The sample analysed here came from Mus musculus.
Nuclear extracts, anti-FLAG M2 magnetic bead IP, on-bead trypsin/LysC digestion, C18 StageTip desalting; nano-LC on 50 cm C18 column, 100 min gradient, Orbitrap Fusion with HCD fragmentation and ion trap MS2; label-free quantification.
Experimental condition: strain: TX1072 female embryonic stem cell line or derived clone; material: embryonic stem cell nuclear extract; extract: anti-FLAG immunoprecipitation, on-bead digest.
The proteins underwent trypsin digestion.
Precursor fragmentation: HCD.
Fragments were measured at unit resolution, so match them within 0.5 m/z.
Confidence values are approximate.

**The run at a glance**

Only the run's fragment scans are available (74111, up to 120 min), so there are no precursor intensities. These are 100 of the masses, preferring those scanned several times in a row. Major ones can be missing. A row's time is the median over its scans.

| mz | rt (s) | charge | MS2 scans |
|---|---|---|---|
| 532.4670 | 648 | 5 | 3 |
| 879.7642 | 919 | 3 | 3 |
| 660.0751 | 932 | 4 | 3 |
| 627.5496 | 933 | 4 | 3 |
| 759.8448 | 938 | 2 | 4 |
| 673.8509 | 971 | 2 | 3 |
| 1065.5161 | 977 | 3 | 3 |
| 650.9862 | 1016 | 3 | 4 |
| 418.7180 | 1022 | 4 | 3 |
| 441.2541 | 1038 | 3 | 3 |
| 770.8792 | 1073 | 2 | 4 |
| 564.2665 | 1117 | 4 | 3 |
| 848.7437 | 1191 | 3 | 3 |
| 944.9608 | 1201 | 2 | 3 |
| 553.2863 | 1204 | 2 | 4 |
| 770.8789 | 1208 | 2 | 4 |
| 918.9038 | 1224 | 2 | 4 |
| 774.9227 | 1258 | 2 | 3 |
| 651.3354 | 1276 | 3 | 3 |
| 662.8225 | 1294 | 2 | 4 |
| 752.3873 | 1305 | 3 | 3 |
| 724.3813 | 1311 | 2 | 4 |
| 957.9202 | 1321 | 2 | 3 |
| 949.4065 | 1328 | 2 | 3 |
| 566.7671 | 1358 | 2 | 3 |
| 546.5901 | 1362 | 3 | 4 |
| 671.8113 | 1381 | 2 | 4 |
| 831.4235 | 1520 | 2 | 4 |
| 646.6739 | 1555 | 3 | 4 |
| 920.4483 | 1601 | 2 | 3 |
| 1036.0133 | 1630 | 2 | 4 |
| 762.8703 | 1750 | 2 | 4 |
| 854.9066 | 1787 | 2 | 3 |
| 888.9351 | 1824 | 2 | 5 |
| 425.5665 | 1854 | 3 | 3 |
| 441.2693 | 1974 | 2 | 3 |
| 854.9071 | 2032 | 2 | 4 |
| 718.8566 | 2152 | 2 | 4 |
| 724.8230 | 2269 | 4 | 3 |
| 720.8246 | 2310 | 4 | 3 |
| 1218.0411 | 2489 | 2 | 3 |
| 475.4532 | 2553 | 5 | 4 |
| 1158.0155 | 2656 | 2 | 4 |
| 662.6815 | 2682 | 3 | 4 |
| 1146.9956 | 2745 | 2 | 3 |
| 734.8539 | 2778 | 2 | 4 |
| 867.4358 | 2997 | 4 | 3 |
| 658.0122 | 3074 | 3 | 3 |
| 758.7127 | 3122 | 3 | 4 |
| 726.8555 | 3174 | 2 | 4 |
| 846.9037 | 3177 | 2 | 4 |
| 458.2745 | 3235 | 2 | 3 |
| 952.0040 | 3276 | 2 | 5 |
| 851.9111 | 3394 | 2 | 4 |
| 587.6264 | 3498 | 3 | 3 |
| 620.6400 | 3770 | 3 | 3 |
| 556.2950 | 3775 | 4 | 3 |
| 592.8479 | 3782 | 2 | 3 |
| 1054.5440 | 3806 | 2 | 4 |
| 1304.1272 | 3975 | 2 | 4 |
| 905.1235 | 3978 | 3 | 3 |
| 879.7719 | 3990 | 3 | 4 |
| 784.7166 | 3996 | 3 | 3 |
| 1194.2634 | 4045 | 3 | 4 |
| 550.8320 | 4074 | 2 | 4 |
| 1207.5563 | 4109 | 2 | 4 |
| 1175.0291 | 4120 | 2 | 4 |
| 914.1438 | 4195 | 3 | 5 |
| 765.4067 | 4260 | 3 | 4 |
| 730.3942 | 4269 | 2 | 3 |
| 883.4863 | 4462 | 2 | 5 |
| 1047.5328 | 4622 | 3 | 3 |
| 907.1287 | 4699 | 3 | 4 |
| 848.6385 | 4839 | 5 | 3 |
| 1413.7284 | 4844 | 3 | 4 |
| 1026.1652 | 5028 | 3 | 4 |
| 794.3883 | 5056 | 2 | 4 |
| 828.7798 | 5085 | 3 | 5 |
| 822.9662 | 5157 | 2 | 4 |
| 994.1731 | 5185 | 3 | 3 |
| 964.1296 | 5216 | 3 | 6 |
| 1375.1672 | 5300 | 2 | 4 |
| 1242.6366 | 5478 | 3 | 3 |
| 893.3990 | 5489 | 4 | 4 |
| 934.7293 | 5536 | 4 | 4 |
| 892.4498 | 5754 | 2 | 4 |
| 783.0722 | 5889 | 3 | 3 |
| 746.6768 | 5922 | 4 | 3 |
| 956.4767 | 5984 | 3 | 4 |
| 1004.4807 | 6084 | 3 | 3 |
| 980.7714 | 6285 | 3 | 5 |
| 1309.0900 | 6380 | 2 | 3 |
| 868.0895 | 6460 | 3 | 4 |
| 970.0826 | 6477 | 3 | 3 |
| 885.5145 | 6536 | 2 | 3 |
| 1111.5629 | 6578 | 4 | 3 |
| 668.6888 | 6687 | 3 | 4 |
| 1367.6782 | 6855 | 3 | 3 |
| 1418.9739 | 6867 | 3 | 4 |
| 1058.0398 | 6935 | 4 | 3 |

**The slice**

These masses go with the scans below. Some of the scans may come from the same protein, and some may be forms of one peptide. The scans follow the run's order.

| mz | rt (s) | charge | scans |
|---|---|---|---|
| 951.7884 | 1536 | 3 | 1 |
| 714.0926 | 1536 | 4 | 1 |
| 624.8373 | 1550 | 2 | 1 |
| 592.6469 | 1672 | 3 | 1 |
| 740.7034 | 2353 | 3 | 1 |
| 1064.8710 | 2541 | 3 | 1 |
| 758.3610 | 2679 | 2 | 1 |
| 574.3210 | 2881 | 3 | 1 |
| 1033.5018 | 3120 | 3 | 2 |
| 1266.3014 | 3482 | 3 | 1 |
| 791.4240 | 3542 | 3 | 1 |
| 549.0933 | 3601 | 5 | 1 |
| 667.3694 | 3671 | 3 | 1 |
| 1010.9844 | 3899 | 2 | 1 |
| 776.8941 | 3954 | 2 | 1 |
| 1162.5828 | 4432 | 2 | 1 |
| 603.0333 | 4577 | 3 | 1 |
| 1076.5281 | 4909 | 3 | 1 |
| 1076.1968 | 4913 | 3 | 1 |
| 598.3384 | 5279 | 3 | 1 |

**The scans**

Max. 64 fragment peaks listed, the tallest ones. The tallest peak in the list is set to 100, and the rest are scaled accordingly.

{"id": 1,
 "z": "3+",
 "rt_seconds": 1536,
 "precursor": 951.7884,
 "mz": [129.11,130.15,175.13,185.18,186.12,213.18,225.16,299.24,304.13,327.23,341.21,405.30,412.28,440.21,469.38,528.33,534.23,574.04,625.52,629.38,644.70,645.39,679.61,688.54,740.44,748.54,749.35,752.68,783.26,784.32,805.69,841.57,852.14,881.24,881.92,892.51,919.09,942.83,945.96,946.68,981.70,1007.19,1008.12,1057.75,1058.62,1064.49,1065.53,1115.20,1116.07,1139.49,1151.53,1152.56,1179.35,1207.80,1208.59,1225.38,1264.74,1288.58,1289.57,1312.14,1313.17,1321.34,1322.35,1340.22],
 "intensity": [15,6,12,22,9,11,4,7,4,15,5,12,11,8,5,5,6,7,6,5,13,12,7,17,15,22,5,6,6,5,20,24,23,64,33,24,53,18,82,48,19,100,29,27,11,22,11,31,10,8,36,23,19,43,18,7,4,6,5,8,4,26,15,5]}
Peaks accounted for:
175.13: y1
304.13: y2
405.30: y3
534.23: y4
748.54: y6
892.51: y8
1064.49: y10
1151.53: y11
1288.58: y12
688.54: y13(2+)
1007.19: y19(2+)
1057.75: y20(2+)
1115.20: y21(2+)
1179.35: y22(2+)
1207.80: y23(2+)
805.69: y23(3+)
1321.34: y26(2+)
881.24: y26(3+)
919.09: y27(3+)
213.18: b2
327.23: b4
440.21: b5
625.52: b7
740.44: b8
841.57: b9
852.14: b17(2+)
981.70: b20(2+)
1225.38: b25(2+)
1340.22: b27(2+)
629.38: y5-H2O
1312.14: y26-H2O(2+)
185.18: a2
299.24: a4
469.38: a6
412.28: a5 or b9-H2O(2+)
945.96: parent-H2O(3+)
749.35: y6 13C
1065.53: y10 13C
1152.56: y11 13C
1289.57: y12 13C
Putative peptide: VLGGLGKDTPPQGEESHSGDGSTLETER - 0.99

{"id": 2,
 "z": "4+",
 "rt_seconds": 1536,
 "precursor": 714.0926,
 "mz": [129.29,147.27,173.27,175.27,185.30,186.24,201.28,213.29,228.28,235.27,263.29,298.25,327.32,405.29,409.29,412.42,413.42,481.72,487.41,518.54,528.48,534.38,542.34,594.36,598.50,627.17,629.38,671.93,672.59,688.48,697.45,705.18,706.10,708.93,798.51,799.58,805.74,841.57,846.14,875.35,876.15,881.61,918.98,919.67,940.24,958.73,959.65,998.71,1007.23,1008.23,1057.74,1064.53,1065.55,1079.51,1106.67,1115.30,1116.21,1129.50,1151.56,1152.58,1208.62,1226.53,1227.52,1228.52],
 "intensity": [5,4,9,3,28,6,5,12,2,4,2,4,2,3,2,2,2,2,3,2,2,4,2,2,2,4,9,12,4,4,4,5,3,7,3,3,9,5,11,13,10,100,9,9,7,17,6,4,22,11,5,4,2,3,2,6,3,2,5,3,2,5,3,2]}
The same neutral mass as scan 1, in a different charge state and at about the same time. Recurring here: that scan's y10, y11, y13(2+), y19(2+), y20(2+), y21(2+), y23(3+) and y27(3+).
Peaks accounted for:
175.27: y1
405.29: y3
534.38: y4
1064.53: y10
1151.56: y11
688.48: y13(2+)
846.14: y16(2+)
958.73: y18(2+)
1007.23: y19(2+)
671.93: y19(3+)
1057.74: y20(2+)
1115.30: y21(2+)
805.74: y23(3+)
918.98: y27(3+)
213.29: b2
327.32: b4
841.57: b9
629.38: y5-H2O
185.30: a2
875.35: y8-NH3 or y26-H2O(3+)
1065.55: y10 13C
1152.58: y11 13C
Putative peptide: VLGGLGKDTPPQGEESHSGDGSTLETER - 0.99

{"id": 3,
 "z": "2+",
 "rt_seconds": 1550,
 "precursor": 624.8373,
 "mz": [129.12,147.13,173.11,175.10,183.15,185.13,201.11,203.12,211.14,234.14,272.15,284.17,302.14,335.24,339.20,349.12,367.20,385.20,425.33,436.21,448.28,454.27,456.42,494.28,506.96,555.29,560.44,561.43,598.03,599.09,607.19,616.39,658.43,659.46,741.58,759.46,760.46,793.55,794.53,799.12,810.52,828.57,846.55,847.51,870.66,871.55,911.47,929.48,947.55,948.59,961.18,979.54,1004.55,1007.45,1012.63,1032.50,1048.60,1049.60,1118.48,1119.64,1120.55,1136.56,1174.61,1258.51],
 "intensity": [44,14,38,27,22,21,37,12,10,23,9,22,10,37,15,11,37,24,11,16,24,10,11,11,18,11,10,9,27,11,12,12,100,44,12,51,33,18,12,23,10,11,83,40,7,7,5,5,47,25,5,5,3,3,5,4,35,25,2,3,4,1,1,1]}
Peaks accounted for:
147.13: y1
234.14: y2
335.24: y3
448.28: y4
658.43: y6
759.46: y7
846.55: y8
947.55: y9
1048.60: y10
1119.64: y11
560.44: y11(2+)
201.11: b2
302.14: b3
129.12: y1-H2O
828.57: y8-H2O
929.48: y9-H2O
183.15: b2-H2O
284.17: b3-H2O
385.20: b4-H2O
173.11: a2
659.46: y6 13C
847.51: y8 13C
948.59: y9 13C
1049.60: y10 13C
Putative peptide: EATTSTPLLTSK - 0.99

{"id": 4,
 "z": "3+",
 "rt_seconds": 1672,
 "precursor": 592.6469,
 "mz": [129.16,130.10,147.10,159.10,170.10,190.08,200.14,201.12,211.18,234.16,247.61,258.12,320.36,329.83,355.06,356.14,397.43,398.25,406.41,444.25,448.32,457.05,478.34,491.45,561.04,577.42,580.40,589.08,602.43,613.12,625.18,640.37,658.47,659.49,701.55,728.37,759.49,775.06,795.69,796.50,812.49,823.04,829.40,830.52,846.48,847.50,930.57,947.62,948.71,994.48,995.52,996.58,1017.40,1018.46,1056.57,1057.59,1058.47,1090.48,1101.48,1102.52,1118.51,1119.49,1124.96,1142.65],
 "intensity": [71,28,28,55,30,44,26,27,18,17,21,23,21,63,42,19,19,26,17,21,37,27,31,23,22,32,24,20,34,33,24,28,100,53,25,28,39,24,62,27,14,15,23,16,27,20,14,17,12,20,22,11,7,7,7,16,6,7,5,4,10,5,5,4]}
Relative to scan 3, this peptide measures about 527.26 Da heavier. The peaks in common include that scan's y1, y2, y4, y6, y7, y8 and y9. Moved by the same mass: that scan's b2 to 728.37 (b6 here), b3 to 829.40 (b7 here).
Peaks accounted for:
147.10: y1
234.16: y2
448.32: y4
658.47: y6
759.49: y7
846.48: y8
947.62: y9
625.18: y12(2+)
795.69: y15(2+)
728.37: b6
829.40: b7
1017.40: b9
1118.51: b10
129.16: y1-H2O
812.49: b7-NH3
1101.48: b10-NH3
640.37: b5-NH3 or y6-H2O
930.57: y9-NH3 or b8
159.10: immonium W
659.49: y6 13C
948.71: y9 13C
1102.52: b10-NH3 13C
1119.49: b10 13C
Putative peptide: WGQREATTSTPLLTSK - 0.99

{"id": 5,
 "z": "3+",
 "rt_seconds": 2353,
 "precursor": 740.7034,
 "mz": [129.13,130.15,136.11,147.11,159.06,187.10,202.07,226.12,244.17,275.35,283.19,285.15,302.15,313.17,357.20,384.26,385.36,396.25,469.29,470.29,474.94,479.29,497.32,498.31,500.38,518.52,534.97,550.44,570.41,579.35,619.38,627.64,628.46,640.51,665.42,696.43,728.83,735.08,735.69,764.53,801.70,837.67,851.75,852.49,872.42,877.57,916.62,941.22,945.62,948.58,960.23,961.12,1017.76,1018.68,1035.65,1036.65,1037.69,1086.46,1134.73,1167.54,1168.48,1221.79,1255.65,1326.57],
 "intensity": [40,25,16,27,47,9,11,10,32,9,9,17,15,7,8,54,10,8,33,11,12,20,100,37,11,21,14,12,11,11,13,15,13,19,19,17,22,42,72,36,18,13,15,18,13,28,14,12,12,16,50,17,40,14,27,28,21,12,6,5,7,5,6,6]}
Peaks accounted for:
147.11: y1
275.35: y2
550.44: y4
665.42: y5
764.53: y6
877.57: y7
948.58: y8
474.94: y8(2+)
1035.65: y9
518.52: y9(2+)
1134.73: y10
1221.79: y11
801.70: y14(2+)
916.62: y16(2+)
960.23: y17(2+)
640.51: y17(3+)
1017.76: y18(2+)
302.15: b2
619.38: b5
500.38: b8(2+)
1086.46: b9
728.83: b13(2+)
129.13: y1-H2O
1167.54: b10-H2O
1168.48: b10-NH3
1255.65: b11-NH3
1326.57: b12-NH3
534.97: b9-H2O(2+) or y14(3+)
735.08: parent-H2O(3+)
159.06: immonium W
Putative peptide: WDSETHNESVSALVDKFKK - 0.99

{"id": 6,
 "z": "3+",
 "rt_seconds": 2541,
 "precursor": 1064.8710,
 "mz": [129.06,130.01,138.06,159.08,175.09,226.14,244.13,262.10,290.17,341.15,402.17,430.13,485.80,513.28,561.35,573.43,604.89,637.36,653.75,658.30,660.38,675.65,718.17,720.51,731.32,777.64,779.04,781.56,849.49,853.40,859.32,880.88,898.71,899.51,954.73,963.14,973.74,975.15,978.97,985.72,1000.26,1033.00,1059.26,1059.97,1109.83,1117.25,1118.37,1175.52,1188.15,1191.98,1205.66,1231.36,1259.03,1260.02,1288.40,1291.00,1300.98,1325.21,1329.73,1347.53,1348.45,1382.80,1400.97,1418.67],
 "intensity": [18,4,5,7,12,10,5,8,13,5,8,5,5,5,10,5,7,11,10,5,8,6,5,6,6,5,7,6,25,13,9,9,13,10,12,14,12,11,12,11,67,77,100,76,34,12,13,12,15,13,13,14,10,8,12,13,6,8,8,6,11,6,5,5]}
Peaks accounted for:
561.35: y6
660.38: y7
731.32: y8
859.32: y9
430.13: y9(2+)
1118.37: y12
1205.66: y13
1291.00: y27(2+)
1347.53: y28(2+)
898.71: y28(3+)
779.04: b16(2+)
1231.36: b25(2+)
129.06: y1-H2O
880.88: y19-H2O(2+)
1109.83: b23(2+) or y24(2+)
Putative peptide: QGSLINSFKPSGPTAASCQLSSGDKAVGQGTAK - 0.90

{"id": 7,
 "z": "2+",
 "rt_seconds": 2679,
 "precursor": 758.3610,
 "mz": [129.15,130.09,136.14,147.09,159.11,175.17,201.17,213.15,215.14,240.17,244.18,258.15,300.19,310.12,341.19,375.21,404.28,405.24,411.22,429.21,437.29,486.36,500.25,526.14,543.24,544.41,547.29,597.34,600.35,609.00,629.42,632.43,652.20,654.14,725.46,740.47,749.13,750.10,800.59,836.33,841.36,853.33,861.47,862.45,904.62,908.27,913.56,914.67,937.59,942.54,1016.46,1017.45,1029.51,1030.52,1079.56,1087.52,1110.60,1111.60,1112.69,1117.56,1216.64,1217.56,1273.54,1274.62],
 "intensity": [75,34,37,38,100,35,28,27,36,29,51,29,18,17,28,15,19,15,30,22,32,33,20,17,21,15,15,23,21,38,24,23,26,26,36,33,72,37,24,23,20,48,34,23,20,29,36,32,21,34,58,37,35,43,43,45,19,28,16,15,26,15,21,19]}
Peaks accounted for:
147.09: y1
310.12: y2
597.34: y5
725.46: y6
853.33: y7
1016.46: y8
1087.52: y9
1273.54: y10
429.21: b3
500.25: b4
129.15: y1-H2O
836.33: y7-NH3
411.22: b3-H2O
1117.56: b9-H2O
215.14: a2
749.13: parent-H2O(2+)
136.14: immonium Y
159.11: immonium W
1017.45: y8 13C
1274.62: y10 13C
Putative peptide: ELWAYQQSEAYK - 0.99

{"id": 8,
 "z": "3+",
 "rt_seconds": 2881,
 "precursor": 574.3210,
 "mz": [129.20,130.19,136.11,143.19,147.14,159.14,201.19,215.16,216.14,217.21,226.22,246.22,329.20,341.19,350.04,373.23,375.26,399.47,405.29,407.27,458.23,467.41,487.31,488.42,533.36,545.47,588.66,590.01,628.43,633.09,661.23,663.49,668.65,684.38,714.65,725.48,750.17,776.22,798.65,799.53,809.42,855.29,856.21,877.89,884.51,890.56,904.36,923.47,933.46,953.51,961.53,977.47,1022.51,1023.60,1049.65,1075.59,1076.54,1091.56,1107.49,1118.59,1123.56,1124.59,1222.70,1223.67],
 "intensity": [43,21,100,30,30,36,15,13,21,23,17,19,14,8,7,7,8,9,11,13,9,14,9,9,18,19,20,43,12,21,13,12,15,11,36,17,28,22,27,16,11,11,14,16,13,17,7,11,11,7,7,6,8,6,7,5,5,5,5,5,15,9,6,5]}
Peaks accounted for:
147.14: y1
923.47: y7
1022.51: y8
1123.56: y9
375.26: y9(3+)
1222.70: y10
668.65: y11(2+)
776.22: y13(2+)
798.65: b8
961.53: b9
129.20: y1-H2O
628.43: y5-NH3
341.19: b7-H2O(2+)
714.65: b13-H2O(2+)
143.19: a2
136.11: immonium Y
799.53: b8 13C
1023.60: y8 13C
1124.59: y9 13C
1223.67: y10 13C
Putative peptide: AVSQIVTVYDKLQEK - 0.75

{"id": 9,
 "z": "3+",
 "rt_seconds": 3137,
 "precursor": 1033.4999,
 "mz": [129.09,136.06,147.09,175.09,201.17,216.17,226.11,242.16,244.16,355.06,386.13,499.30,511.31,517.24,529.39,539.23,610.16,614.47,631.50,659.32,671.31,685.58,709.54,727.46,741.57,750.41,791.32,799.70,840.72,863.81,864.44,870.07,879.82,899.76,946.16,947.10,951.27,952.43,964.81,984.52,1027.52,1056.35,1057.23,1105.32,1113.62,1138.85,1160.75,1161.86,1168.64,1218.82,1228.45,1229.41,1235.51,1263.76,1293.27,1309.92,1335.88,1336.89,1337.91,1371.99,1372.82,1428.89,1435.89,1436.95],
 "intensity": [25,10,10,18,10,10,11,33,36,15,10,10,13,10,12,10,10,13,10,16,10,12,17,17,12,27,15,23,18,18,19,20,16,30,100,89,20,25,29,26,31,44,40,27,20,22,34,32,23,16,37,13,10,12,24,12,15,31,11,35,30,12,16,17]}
Peaks accounted for:
175.09: y1
244.16: y4(2+)
1168.64: y10
1309.92: y23(2+)
685.58: b12(2+)
863.81: b15(2+)
899.76: b16(2+)
964.81: b17(2+)
952.43: y8-NH3
136.06: immonium Y
Putative peptide: VQHLALHAFHNTEVEAMQAESCYQLAR via the M+2 peak - 0.30

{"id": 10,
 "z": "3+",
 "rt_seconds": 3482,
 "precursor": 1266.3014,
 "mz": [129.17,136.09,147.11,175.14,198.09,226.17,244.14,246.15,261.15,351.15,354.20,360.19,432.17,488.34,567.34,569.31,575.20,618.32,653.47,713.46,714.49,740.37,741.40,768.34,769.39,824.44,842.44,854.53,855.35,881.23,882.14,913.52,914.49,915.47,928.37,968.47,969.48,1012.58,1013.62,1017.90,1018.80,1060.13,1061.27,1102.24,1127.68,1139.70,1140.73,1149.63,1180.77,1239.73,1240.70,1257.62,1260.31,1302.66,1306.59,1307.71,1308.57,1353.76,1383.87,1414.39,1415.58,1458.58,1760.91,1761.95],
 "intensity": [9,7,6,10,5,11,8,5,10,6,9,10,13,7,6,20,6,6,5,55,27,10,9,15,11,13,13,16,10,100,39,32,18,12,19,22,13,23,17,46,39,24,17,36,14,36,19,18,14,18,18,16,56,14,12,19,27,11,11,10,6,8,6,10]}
Peaks accounted for:
147.11: y1
261.15: y2
360.19: y3
488.34: y4
713.46: y6
842.44: y7
913.52: y8
1012.58: y9
1239.73: y11
1102.24: y19(2+)
1414.39: y25(2+)
768.34: b7
881.23: b8
968.47: b9
1308.57: b12
854.53: b16(2+)
129.17: y1-H2O
244.14: y2-NH3
824.44: y7-H2O
175.14: a2
740.37: a7
432.17: a4 or b8-H2O(2+)
136.09: immonium Y
714.49: y6 13C
882.14: b8 13C
914.49: y8 13C
969.48: b9 13C
1013.62: y9 13C
1240.70: y11 13C
Putative peptide: TTQENGHISPENQGVDITTYQELNLVAEPQKVNK via the M+2 peak - 0.80; TTQENGHISPENQGVDITTYQELN[Deamidated]LVAEPQKVNK via the M+1 peak - 0.05
The 1 Da shift has two readings: isotope or deamidation.

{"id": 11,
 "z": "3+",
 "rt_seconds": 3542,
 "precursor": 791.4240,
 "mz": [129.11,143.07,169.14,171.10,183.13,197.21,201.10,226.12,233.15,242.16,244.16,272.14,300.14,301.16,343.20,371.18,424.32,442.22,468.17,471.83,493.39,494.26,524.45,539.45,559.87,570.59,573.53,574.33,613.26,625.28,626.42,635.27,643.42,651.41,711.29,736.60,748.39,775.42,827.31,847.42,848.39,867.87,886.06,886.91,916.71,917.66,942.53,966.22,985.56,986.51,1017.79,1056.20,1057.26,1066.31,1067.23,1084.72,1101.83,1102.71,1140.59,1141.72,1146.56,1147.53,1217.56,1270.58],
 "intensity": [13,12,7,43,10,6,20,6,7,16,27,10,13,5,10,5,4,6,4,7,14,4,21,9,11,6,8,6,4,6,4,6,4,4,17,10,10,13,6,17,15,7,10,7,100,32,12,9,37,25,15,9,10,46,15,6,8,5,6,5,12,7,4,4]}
Peaks accounted for:
244.16: y2
343.20: y3
775.42: y7
985.56: y9
493.39: y9(2+)
1084.72: y10
867.87: y16(2+)
916.71: y17(2+)
966.22: y18(2+)
1017.79: y19(2+)
1066.31: y20(2+)
711.29: y20(3+)
1101.83: y21(2+)
171.10: b2
242.16: b3
442.22: b5
129.11: y1-H2O
226.12: y2-H2O
1057.26: y20-H2O(2+)
1270.58: b13-H2O
1056.20: b21-H2O(2+)
143.07: a2
986.51: y9 13C
Putative peptide: VAAPCVPPSSHELVPITTETVPK - 0.99

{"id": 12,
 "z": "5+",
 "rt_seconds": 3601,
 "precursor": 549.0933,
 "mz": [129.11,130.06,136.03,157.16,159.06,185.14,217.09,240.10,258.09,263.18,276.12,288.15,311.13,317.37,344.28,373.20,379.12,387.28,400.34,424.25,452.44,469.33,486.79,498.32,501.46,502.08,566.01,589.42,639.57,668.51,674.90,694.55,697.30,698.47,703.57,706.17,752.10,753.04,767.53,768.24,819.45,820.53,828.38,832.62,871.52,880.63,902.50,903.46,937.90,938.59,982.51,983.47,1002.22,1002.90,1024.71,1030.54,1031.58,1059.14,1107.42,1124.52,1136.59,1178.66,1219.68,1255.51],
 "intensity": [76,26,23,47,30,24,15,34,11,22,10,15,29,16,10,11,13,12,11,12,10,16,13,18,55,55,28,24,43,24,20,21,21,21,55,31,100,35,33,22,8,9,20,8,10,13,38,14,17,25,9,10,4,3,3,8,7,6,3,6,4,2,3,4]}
Peaks accounted for:
317.37: y5(2+)
566.01: y9(2+)
639.57: y10(2+)
674.90: y11(2+)
703.57: y12(2+)
469.33: y12(3+)
752.10: y13(2+)
502.08: y13(3+)
880.63: y15(2+)
937.90: y16(2+)
1002.22: y17(2+)
706.17: y18(3+)
767.53: y20(3+)
258.09: b2
982.51: b9
697.30: b13(2+)
157.16: y1-H2O
694.55: y12-H2O(2+)
240.10: b2-H2O
311.13: b3-H2O
424.25: b4-H2O
871.52: y15-H2O(2+) or y23(3+)
Putative peptide: EQAIALLKDQEPGAFIIRDSHSFR - 0.99

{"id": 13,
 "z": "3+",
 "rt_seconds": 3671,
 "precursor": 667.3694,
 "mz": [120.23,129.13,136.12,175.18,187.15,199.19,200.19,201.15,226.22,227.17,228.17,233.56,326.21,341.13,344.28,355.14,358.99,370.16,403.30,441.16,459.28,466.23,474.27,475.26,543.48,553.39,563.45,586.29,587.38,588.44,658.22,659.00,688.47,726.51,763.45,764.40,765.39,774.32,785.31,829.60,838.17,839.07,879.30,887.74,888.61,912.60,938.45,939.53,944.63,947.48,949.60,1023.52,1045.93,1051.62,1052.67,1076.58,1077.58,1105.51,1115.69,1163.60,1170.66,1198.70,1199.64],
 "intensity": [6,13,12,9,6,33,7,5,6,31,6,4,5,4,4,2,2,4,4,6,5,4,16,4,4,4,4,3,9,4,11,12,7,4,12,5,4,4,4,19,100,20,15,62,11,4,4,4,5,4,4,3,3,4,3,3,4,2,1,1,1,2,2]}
Peaks accounted for:
175.18: y1
403.30: y3
474.27: y4
587.38: y5
688.47: y6
949.60: y8
1163.60: y10
838.17: y14(2+)
887.74: y15(2+)
227.17: b2
326.21: b3
938.45: b8
1051.62: b9
1198.70: b10
199.19: a2
120.23: immonium F
588.44: y5 13C
1052.67: b9 13C
Putative peptide: LIVPERETLFNTLANNR - 0.99

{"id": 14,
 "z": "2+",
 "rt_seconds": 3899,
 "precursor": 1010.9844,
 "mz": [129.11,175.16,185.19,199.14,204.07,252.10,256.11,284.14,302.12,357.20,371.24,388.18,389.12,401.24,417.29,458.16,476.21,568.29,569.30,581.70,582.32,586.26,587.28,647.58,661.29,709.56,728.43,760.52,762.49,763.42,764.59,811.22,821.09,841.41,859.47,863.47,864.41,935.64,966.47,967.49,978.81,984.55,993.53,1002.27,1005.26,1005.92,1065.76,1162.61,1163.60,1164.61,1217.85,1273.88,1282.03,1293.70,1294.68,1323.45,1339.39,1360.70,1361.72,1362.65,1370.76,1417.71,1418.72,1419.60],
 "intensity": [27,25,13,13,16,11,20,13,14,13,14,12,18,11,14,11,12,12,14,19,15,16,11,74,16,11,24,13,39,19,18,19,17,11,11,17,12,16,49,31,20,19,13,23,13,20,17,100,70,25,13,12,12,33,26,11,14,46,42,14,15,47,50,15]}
Peaks accounted for:
417.29: y3
762.49: y6
863.47: y7
966.47: y8
1162.61: y10
1360.70: y12
1417.71: y13
709.56: y13(2+)
389.12: b4
476.21: b5
661.29: b7
859.47: b9
256.11: b3-H2O
371.24: b4-H2O
458.16: b5-H2O
586.26: b6-H2O
841.41: b9-H2O
175.16: y1 or b2
1002.27: parent-H2O(2+)
763.42: y6 13C
864.41: y7 13C
967.49: y8 13C
1163.60: y10 13C
1361.72: y12 13C
1418.72: y13 13C
Putative peptide: SSVDSQGPTPVCTPTFLER - 0.99

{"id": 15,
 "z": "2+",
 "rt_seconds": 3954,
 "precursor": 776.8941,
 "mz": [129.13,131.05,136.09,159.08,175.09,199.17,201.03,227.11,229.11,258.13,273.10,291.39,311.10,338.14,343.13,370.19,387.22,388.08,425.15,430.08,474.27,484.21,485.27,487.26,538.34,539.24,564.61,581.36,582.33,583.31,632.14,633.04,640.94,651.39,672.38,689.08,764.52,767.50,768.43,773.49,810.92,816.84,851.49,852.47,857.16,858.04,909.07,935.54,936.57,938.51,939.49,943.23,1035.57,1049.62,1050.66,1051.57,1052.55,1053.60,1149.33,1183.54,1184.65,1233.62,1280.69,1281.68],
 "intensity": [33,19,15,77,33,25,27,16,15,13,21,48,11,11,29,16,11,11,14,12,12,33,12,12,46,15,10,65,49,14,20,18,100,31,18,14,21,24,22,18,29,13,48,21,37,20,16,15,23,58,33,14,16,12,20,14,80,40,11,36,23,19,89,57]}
Peaks accounted for:
175.09: y1
338.14: y2
538.34: y4
651.39: y5
764.52: y6
851.49: y7
938.51: y8
1052.55: y9
1183.54: y10
1280.69: y11
640.94: y11(2+)
159.08: b2
273.10: b3
370.19: b4
1035.57: y9-NH3
484.21: b5-NH3
131.05: a2
136.09: immonium Y
485.27: b5-NH3 13C
539.24: y4 13C
852.47: y7 13C
939.49: y8 13C
1053.60: y9 13C
1184.65: y10 13C
1281.68: y11 13C
Putative peptide: SANPMNSSLLSLYR - 0.99

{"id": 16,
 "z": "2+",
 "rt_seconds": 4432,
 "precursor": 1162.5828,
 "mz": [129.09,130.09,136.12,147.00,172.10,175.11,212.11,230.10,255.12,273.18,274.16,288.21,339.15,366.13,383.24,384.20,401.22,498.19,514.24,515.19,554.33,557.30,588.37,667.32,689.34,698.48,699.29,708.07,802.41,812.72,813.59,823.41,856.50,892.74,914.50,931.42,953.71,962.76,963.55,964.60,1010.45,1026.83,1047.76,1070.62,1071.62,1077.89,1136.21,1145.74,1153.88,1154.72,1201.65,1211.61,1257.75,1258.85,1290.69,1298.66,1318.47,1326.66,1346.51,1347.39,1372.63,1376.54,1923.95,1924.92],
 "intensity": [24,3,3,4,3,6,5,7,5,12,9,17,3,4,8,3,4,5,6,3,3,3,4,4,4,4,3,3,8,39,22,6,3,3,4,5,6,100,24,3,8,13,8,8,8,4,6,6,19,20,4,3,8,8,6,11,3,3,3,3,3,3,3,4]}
Peaks accounted for:
175.11: y1
288.21: y2
588.37: y5
802.41: y7
931.42: y8
1257.75: y11
1372.63: y12
1923.95: y17
962.76: y17(2+)
1026.83: y18(2+)
172.10: b2
273.18: b3
401.22: b4
498.19: b5
823.41: b8
812.72: b15(2+)
914.50: y8-NH3
856.50: y15-H2O(2+)
255.12: b3-H2O
383.24: b4-H2O
1010.45: b19-NH3(2+) or b19-H2O(2+)
1153.88: parent-H2O(2+)
1924.92: y17 13C
Putative peptide: NGTKPPLDEDVNLETIANDLR - 0.90

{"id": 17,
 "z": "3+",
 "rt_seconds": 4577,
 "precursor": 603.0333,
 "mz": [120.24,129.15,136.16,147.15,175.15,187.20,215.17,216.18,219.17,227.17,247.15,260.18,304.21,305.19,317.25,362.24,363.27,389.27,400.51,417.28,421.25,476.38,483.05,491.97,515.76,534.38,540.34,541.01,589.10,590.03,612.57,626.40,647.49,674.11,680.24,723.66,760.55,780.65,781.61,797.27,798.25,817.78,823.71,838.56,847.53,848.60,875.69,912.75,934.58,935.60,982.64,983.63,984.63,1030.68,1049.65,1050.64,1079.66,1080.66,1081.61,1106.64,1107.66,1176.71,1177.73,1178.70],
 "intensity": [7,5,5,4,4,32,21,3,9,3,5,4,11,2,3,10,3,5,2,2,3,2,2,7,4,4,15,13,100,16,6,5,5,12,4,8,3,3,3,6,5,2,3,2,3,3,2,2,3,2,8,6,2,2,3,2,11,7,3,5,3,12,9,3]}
Peaks accounted for:
147.15: y1
260.18: y2
982.64: y9
491.97: y9(2+)
1079.66: y10
540.34: y10(2+)
1176.71: y11
589.10: y11(2+)
674.11: y13(2+)
723.66: y14(2+)
215.17: b2
362.24: b3
129.15: y1-H2O
187.20: a2
120.24: immonium F
363.27: b3 13C
983.63: y9 13C
1080.66: y10 13C
1177.73: y11 13C
Putative peptide: TLFVGLPPPADRVAILK - 0.99

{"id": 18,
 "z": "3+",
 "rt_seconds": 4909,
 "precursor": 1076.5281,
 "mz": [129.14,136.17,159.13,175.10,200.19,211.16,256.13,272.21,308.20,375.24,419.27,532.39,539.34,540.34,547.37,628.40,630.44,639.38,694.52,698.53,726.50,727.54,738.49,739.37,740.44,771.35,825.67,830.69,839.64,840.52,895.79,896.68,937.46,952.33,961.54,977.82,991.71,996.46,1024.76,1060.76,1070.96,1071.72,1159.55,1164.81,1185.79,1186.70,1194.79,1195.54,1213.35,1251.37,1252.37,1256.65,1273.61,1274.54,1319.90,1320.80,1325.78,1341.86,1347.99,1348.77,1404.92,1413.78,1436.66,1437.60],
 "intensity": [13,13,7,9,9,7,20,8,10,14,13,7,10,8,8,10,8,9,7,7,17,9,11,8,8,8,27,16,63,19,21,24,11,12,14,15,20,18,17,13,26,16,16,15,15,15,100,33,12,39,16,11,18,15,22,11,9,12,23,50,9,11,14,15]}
Peaks accounted for:
175.10: y1
375.24: y3
547.37: y5
694.52: y6
996.46: y9
1159.55: y10
1273.61: y11
1436.66: y12
952.33: y16(2+)
1194.79: y21(2+)
1251.37: y22(2+)
1319.90: y23(2+)
1347.99: y24(2+)
1404.92: y25(2+)
256.13: b3
419.27: b4
532.39: b5
726.50: b7
771.35: b15(2+)
977.82: b18(2+)
1256.65: y11-NH3
1185.79: y21-H2O(2+)
830.69: b16-H2O(2+)
129.14: a2
698.53: a7
839.64: b16(2+) or b8
136.17: immonium Y
1274.54: y11 13C
1437.60: y12 13C
Putative peptide: GVVYLGHLPSTLSESHIYNYCAQFGDISR via the M+1 peak - 0.95

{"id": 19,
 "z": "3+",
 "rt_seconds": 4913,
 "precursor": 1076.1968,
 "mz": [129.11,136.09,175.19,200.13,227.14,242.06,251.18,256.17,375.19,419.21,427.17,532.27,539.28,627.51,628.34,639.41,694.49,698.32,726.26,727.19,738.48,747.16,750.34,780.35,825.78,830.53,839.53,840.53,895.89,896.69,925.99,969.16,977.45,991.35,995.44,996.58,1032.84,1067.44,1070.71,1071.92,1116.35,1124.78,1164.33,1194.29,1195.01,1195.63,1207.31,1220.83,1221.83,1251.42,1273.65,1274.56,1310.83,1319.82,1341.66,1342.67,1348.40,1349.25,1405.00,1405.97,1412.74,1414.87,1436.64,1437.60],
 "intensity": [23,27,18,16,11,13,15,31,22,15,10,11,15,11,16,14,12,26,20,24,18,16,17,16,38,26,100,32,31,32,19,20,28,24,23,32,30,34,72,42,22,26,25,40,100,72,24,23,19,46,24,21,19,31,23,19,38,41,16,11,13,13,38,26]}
Peaks accounted for:
175.19: y1
375.19: y3
694.49: y6
996.58: y9
1273.65: y11
1436.64: y12
995.44: y17(2+)
1195.01: y21(2+)
1251.42: y22(2+)
1319.82: y23(2+)
1348.40: y24(2+)
1405.00: y25(2+)
991.35: y26(3+)
256.17: b3
419.21: b4
532.27: b5
1124.78: b11
895.89: b17(2+)
977.45: b18(2+)
1116.35: b20(2+)
1310.83: y23-H2O(2+)
830.53: b16-H2O(2+)
129.11: a2
839.53: b8 or b16(2+)
136.09: immonium Y
1274.56: y11 13C
1437.60: y12 13C
Putative peptide: GVVYLGHLPSTLSESHIYNYCAQFGDISR - 0.99

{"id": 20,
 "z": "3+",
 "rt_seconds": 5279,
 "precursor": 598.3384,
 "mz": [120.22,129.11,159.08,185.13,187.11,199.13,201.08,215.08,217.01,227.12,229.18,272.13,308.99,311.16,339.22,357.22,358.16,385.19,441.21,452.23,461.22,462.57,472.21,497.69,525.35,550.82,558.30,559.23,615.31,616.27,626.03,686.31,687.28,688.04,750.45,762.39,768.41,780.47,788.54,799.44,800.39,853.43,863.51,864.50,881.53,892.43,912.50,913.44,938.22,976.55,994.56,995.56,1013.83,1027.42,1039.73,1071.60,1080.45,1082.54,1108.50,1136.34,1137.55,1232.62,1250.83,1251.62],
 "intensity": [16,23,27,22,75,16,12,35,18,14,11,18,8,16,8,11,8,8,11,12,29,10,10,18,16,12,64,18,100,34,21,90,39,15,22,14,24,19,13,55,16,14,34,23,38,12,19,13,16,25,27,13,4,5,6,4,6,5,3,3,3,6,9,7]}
Peaks accounted for:
461.22: y5
558.30: y6
615.31: y7
686.31: y8
799.44: y9
912.50: y10
1082.54: y12
1250.83: y14
626.03: y14(2+)
215.08: b2
272.13: b3
385.19: b4
768.41: b9
881.53: b10
441.21: b10(2+)
994.56: b11
497.69: b11(2+)
129.11: y1-H2O
525.35: b6-H2O
750.45: b9-H2O
863.51: b10-H2O
976.55: b11-H2O
187.11: a2
357.22: a4
559.23: y6 13C
616.27: y7 13C
687.28: y8 13C
800.39: y9 13C
864.50: b10-H2O 13C
913.44: y10 13C
995.56: b11 13C
Putative peptide: TLGLGTPAGILLAGPPGCGK - 0.99

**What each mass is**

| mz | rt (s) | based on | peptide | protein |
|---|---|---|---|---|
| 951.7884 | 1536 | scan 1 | VLGGLGKDTPPQGEESHSGDGSTLETER | Ncaph |
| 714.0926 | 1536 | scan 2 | VLGGLGKDTPPQGEESHSGDGSTLETER | Ncaph |
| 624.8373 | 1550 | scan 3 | EATTSTPLLTSK | Nvl |
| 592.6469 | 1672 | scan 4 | WGQREATTSTPLLTSK | Nvl |
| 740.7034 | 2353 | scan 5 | WDSETHNESVSALVDKFKK | Ncaph |
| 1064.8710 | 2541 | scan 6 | QGSLINSFKPSGPTAASCQLSSGDKAVGQGTAK | Nup214 |
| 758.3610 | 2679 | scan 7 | ELWAYQQSEAYK | Hmg20b |
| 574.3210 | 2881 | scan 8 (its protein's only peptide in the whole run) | AVSQIVTVYDKLQEK (uncertain) | Rnf20, if the peptide is right (rests on one peptide) |
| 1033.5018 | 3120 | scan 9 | VQHLALHAFHNTEVEAMQAESCYQLAR via the M+2 peak (only a guess) | Ctr9, if the peptide is right |
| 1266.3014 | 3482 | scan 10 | TTQENGHISPENQGVDITTYQELNLVAEPQKVNK via the M+2 peak (uncertain) | Ncaph |
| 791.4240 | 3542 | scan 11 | VAAPCVPPSSHELVPITTETVPK | Tns1 |
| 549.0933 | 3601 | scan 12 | EQAIALLKDQEPGAFIIRDSHSFR | Tns1 |
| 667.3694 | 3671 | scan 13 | LIVPERETLFNTLANNR | Nup214 |
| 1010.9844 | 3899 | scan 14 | SSVDSQGPTPVCTPTFLER | Nifk |
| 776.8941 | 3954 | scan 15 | SANPMNSSLLSLYR | Nvl |
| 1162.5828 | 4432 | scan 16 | NGTKPPLDEDVNLETIANDLR | Nvl |
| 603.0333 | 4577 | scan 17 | TLFVGLPPPADRVAILK | Nvl |
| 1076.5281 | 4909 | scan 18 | GVVYLGHLPSTLSESHIYNYCAQFGDISR via the M+1 peak | Nifk |
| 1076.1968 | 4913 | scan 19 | GVVYLGHLPSTLSESHIYNYCAQFGDISR | Nifk |
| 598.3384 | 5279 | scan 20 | TLGLGTPAGILLAGPPGCGK | Nvl |

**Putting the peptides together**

- Scans 1, 2, 5 and 10: 3 peptides of Condensin complex subunit 2 (Ncaph, Q8C156). These scans cover residues 174-201, 321-339 and 587-620 of its 731 residues.
- Scans 3, 4, 15, 16, 17 and 20: 6 peptides of Nuclear valosin-containing protein-like (Nvl, Q9DBY8). These scans cover residues 114-127, 140-155, 608-627, 742-758 and 763-783 of its 855 residues.
- Scans 6 and 13: 2 peptides of Nuclear pore complex protein Nup214 (Nup214, Q80U93). These scans cover residues 843-859 and 1171-1203 of its 2085 residues.
- Scans 11 and 12: 2 peptides of Tensin-1 (Tns1, E9Q0S6). These scans cover residues 104-126 and 1624-1647 of its 1888 residues.
- Scans 14, 18 and 19: 2 peptides of MKI67 FHA domain-interacting nucleolar phosphoprotein (Nifk, Q91VE6). These scans cover residues 47-75 and 249-267 of its 317 residues.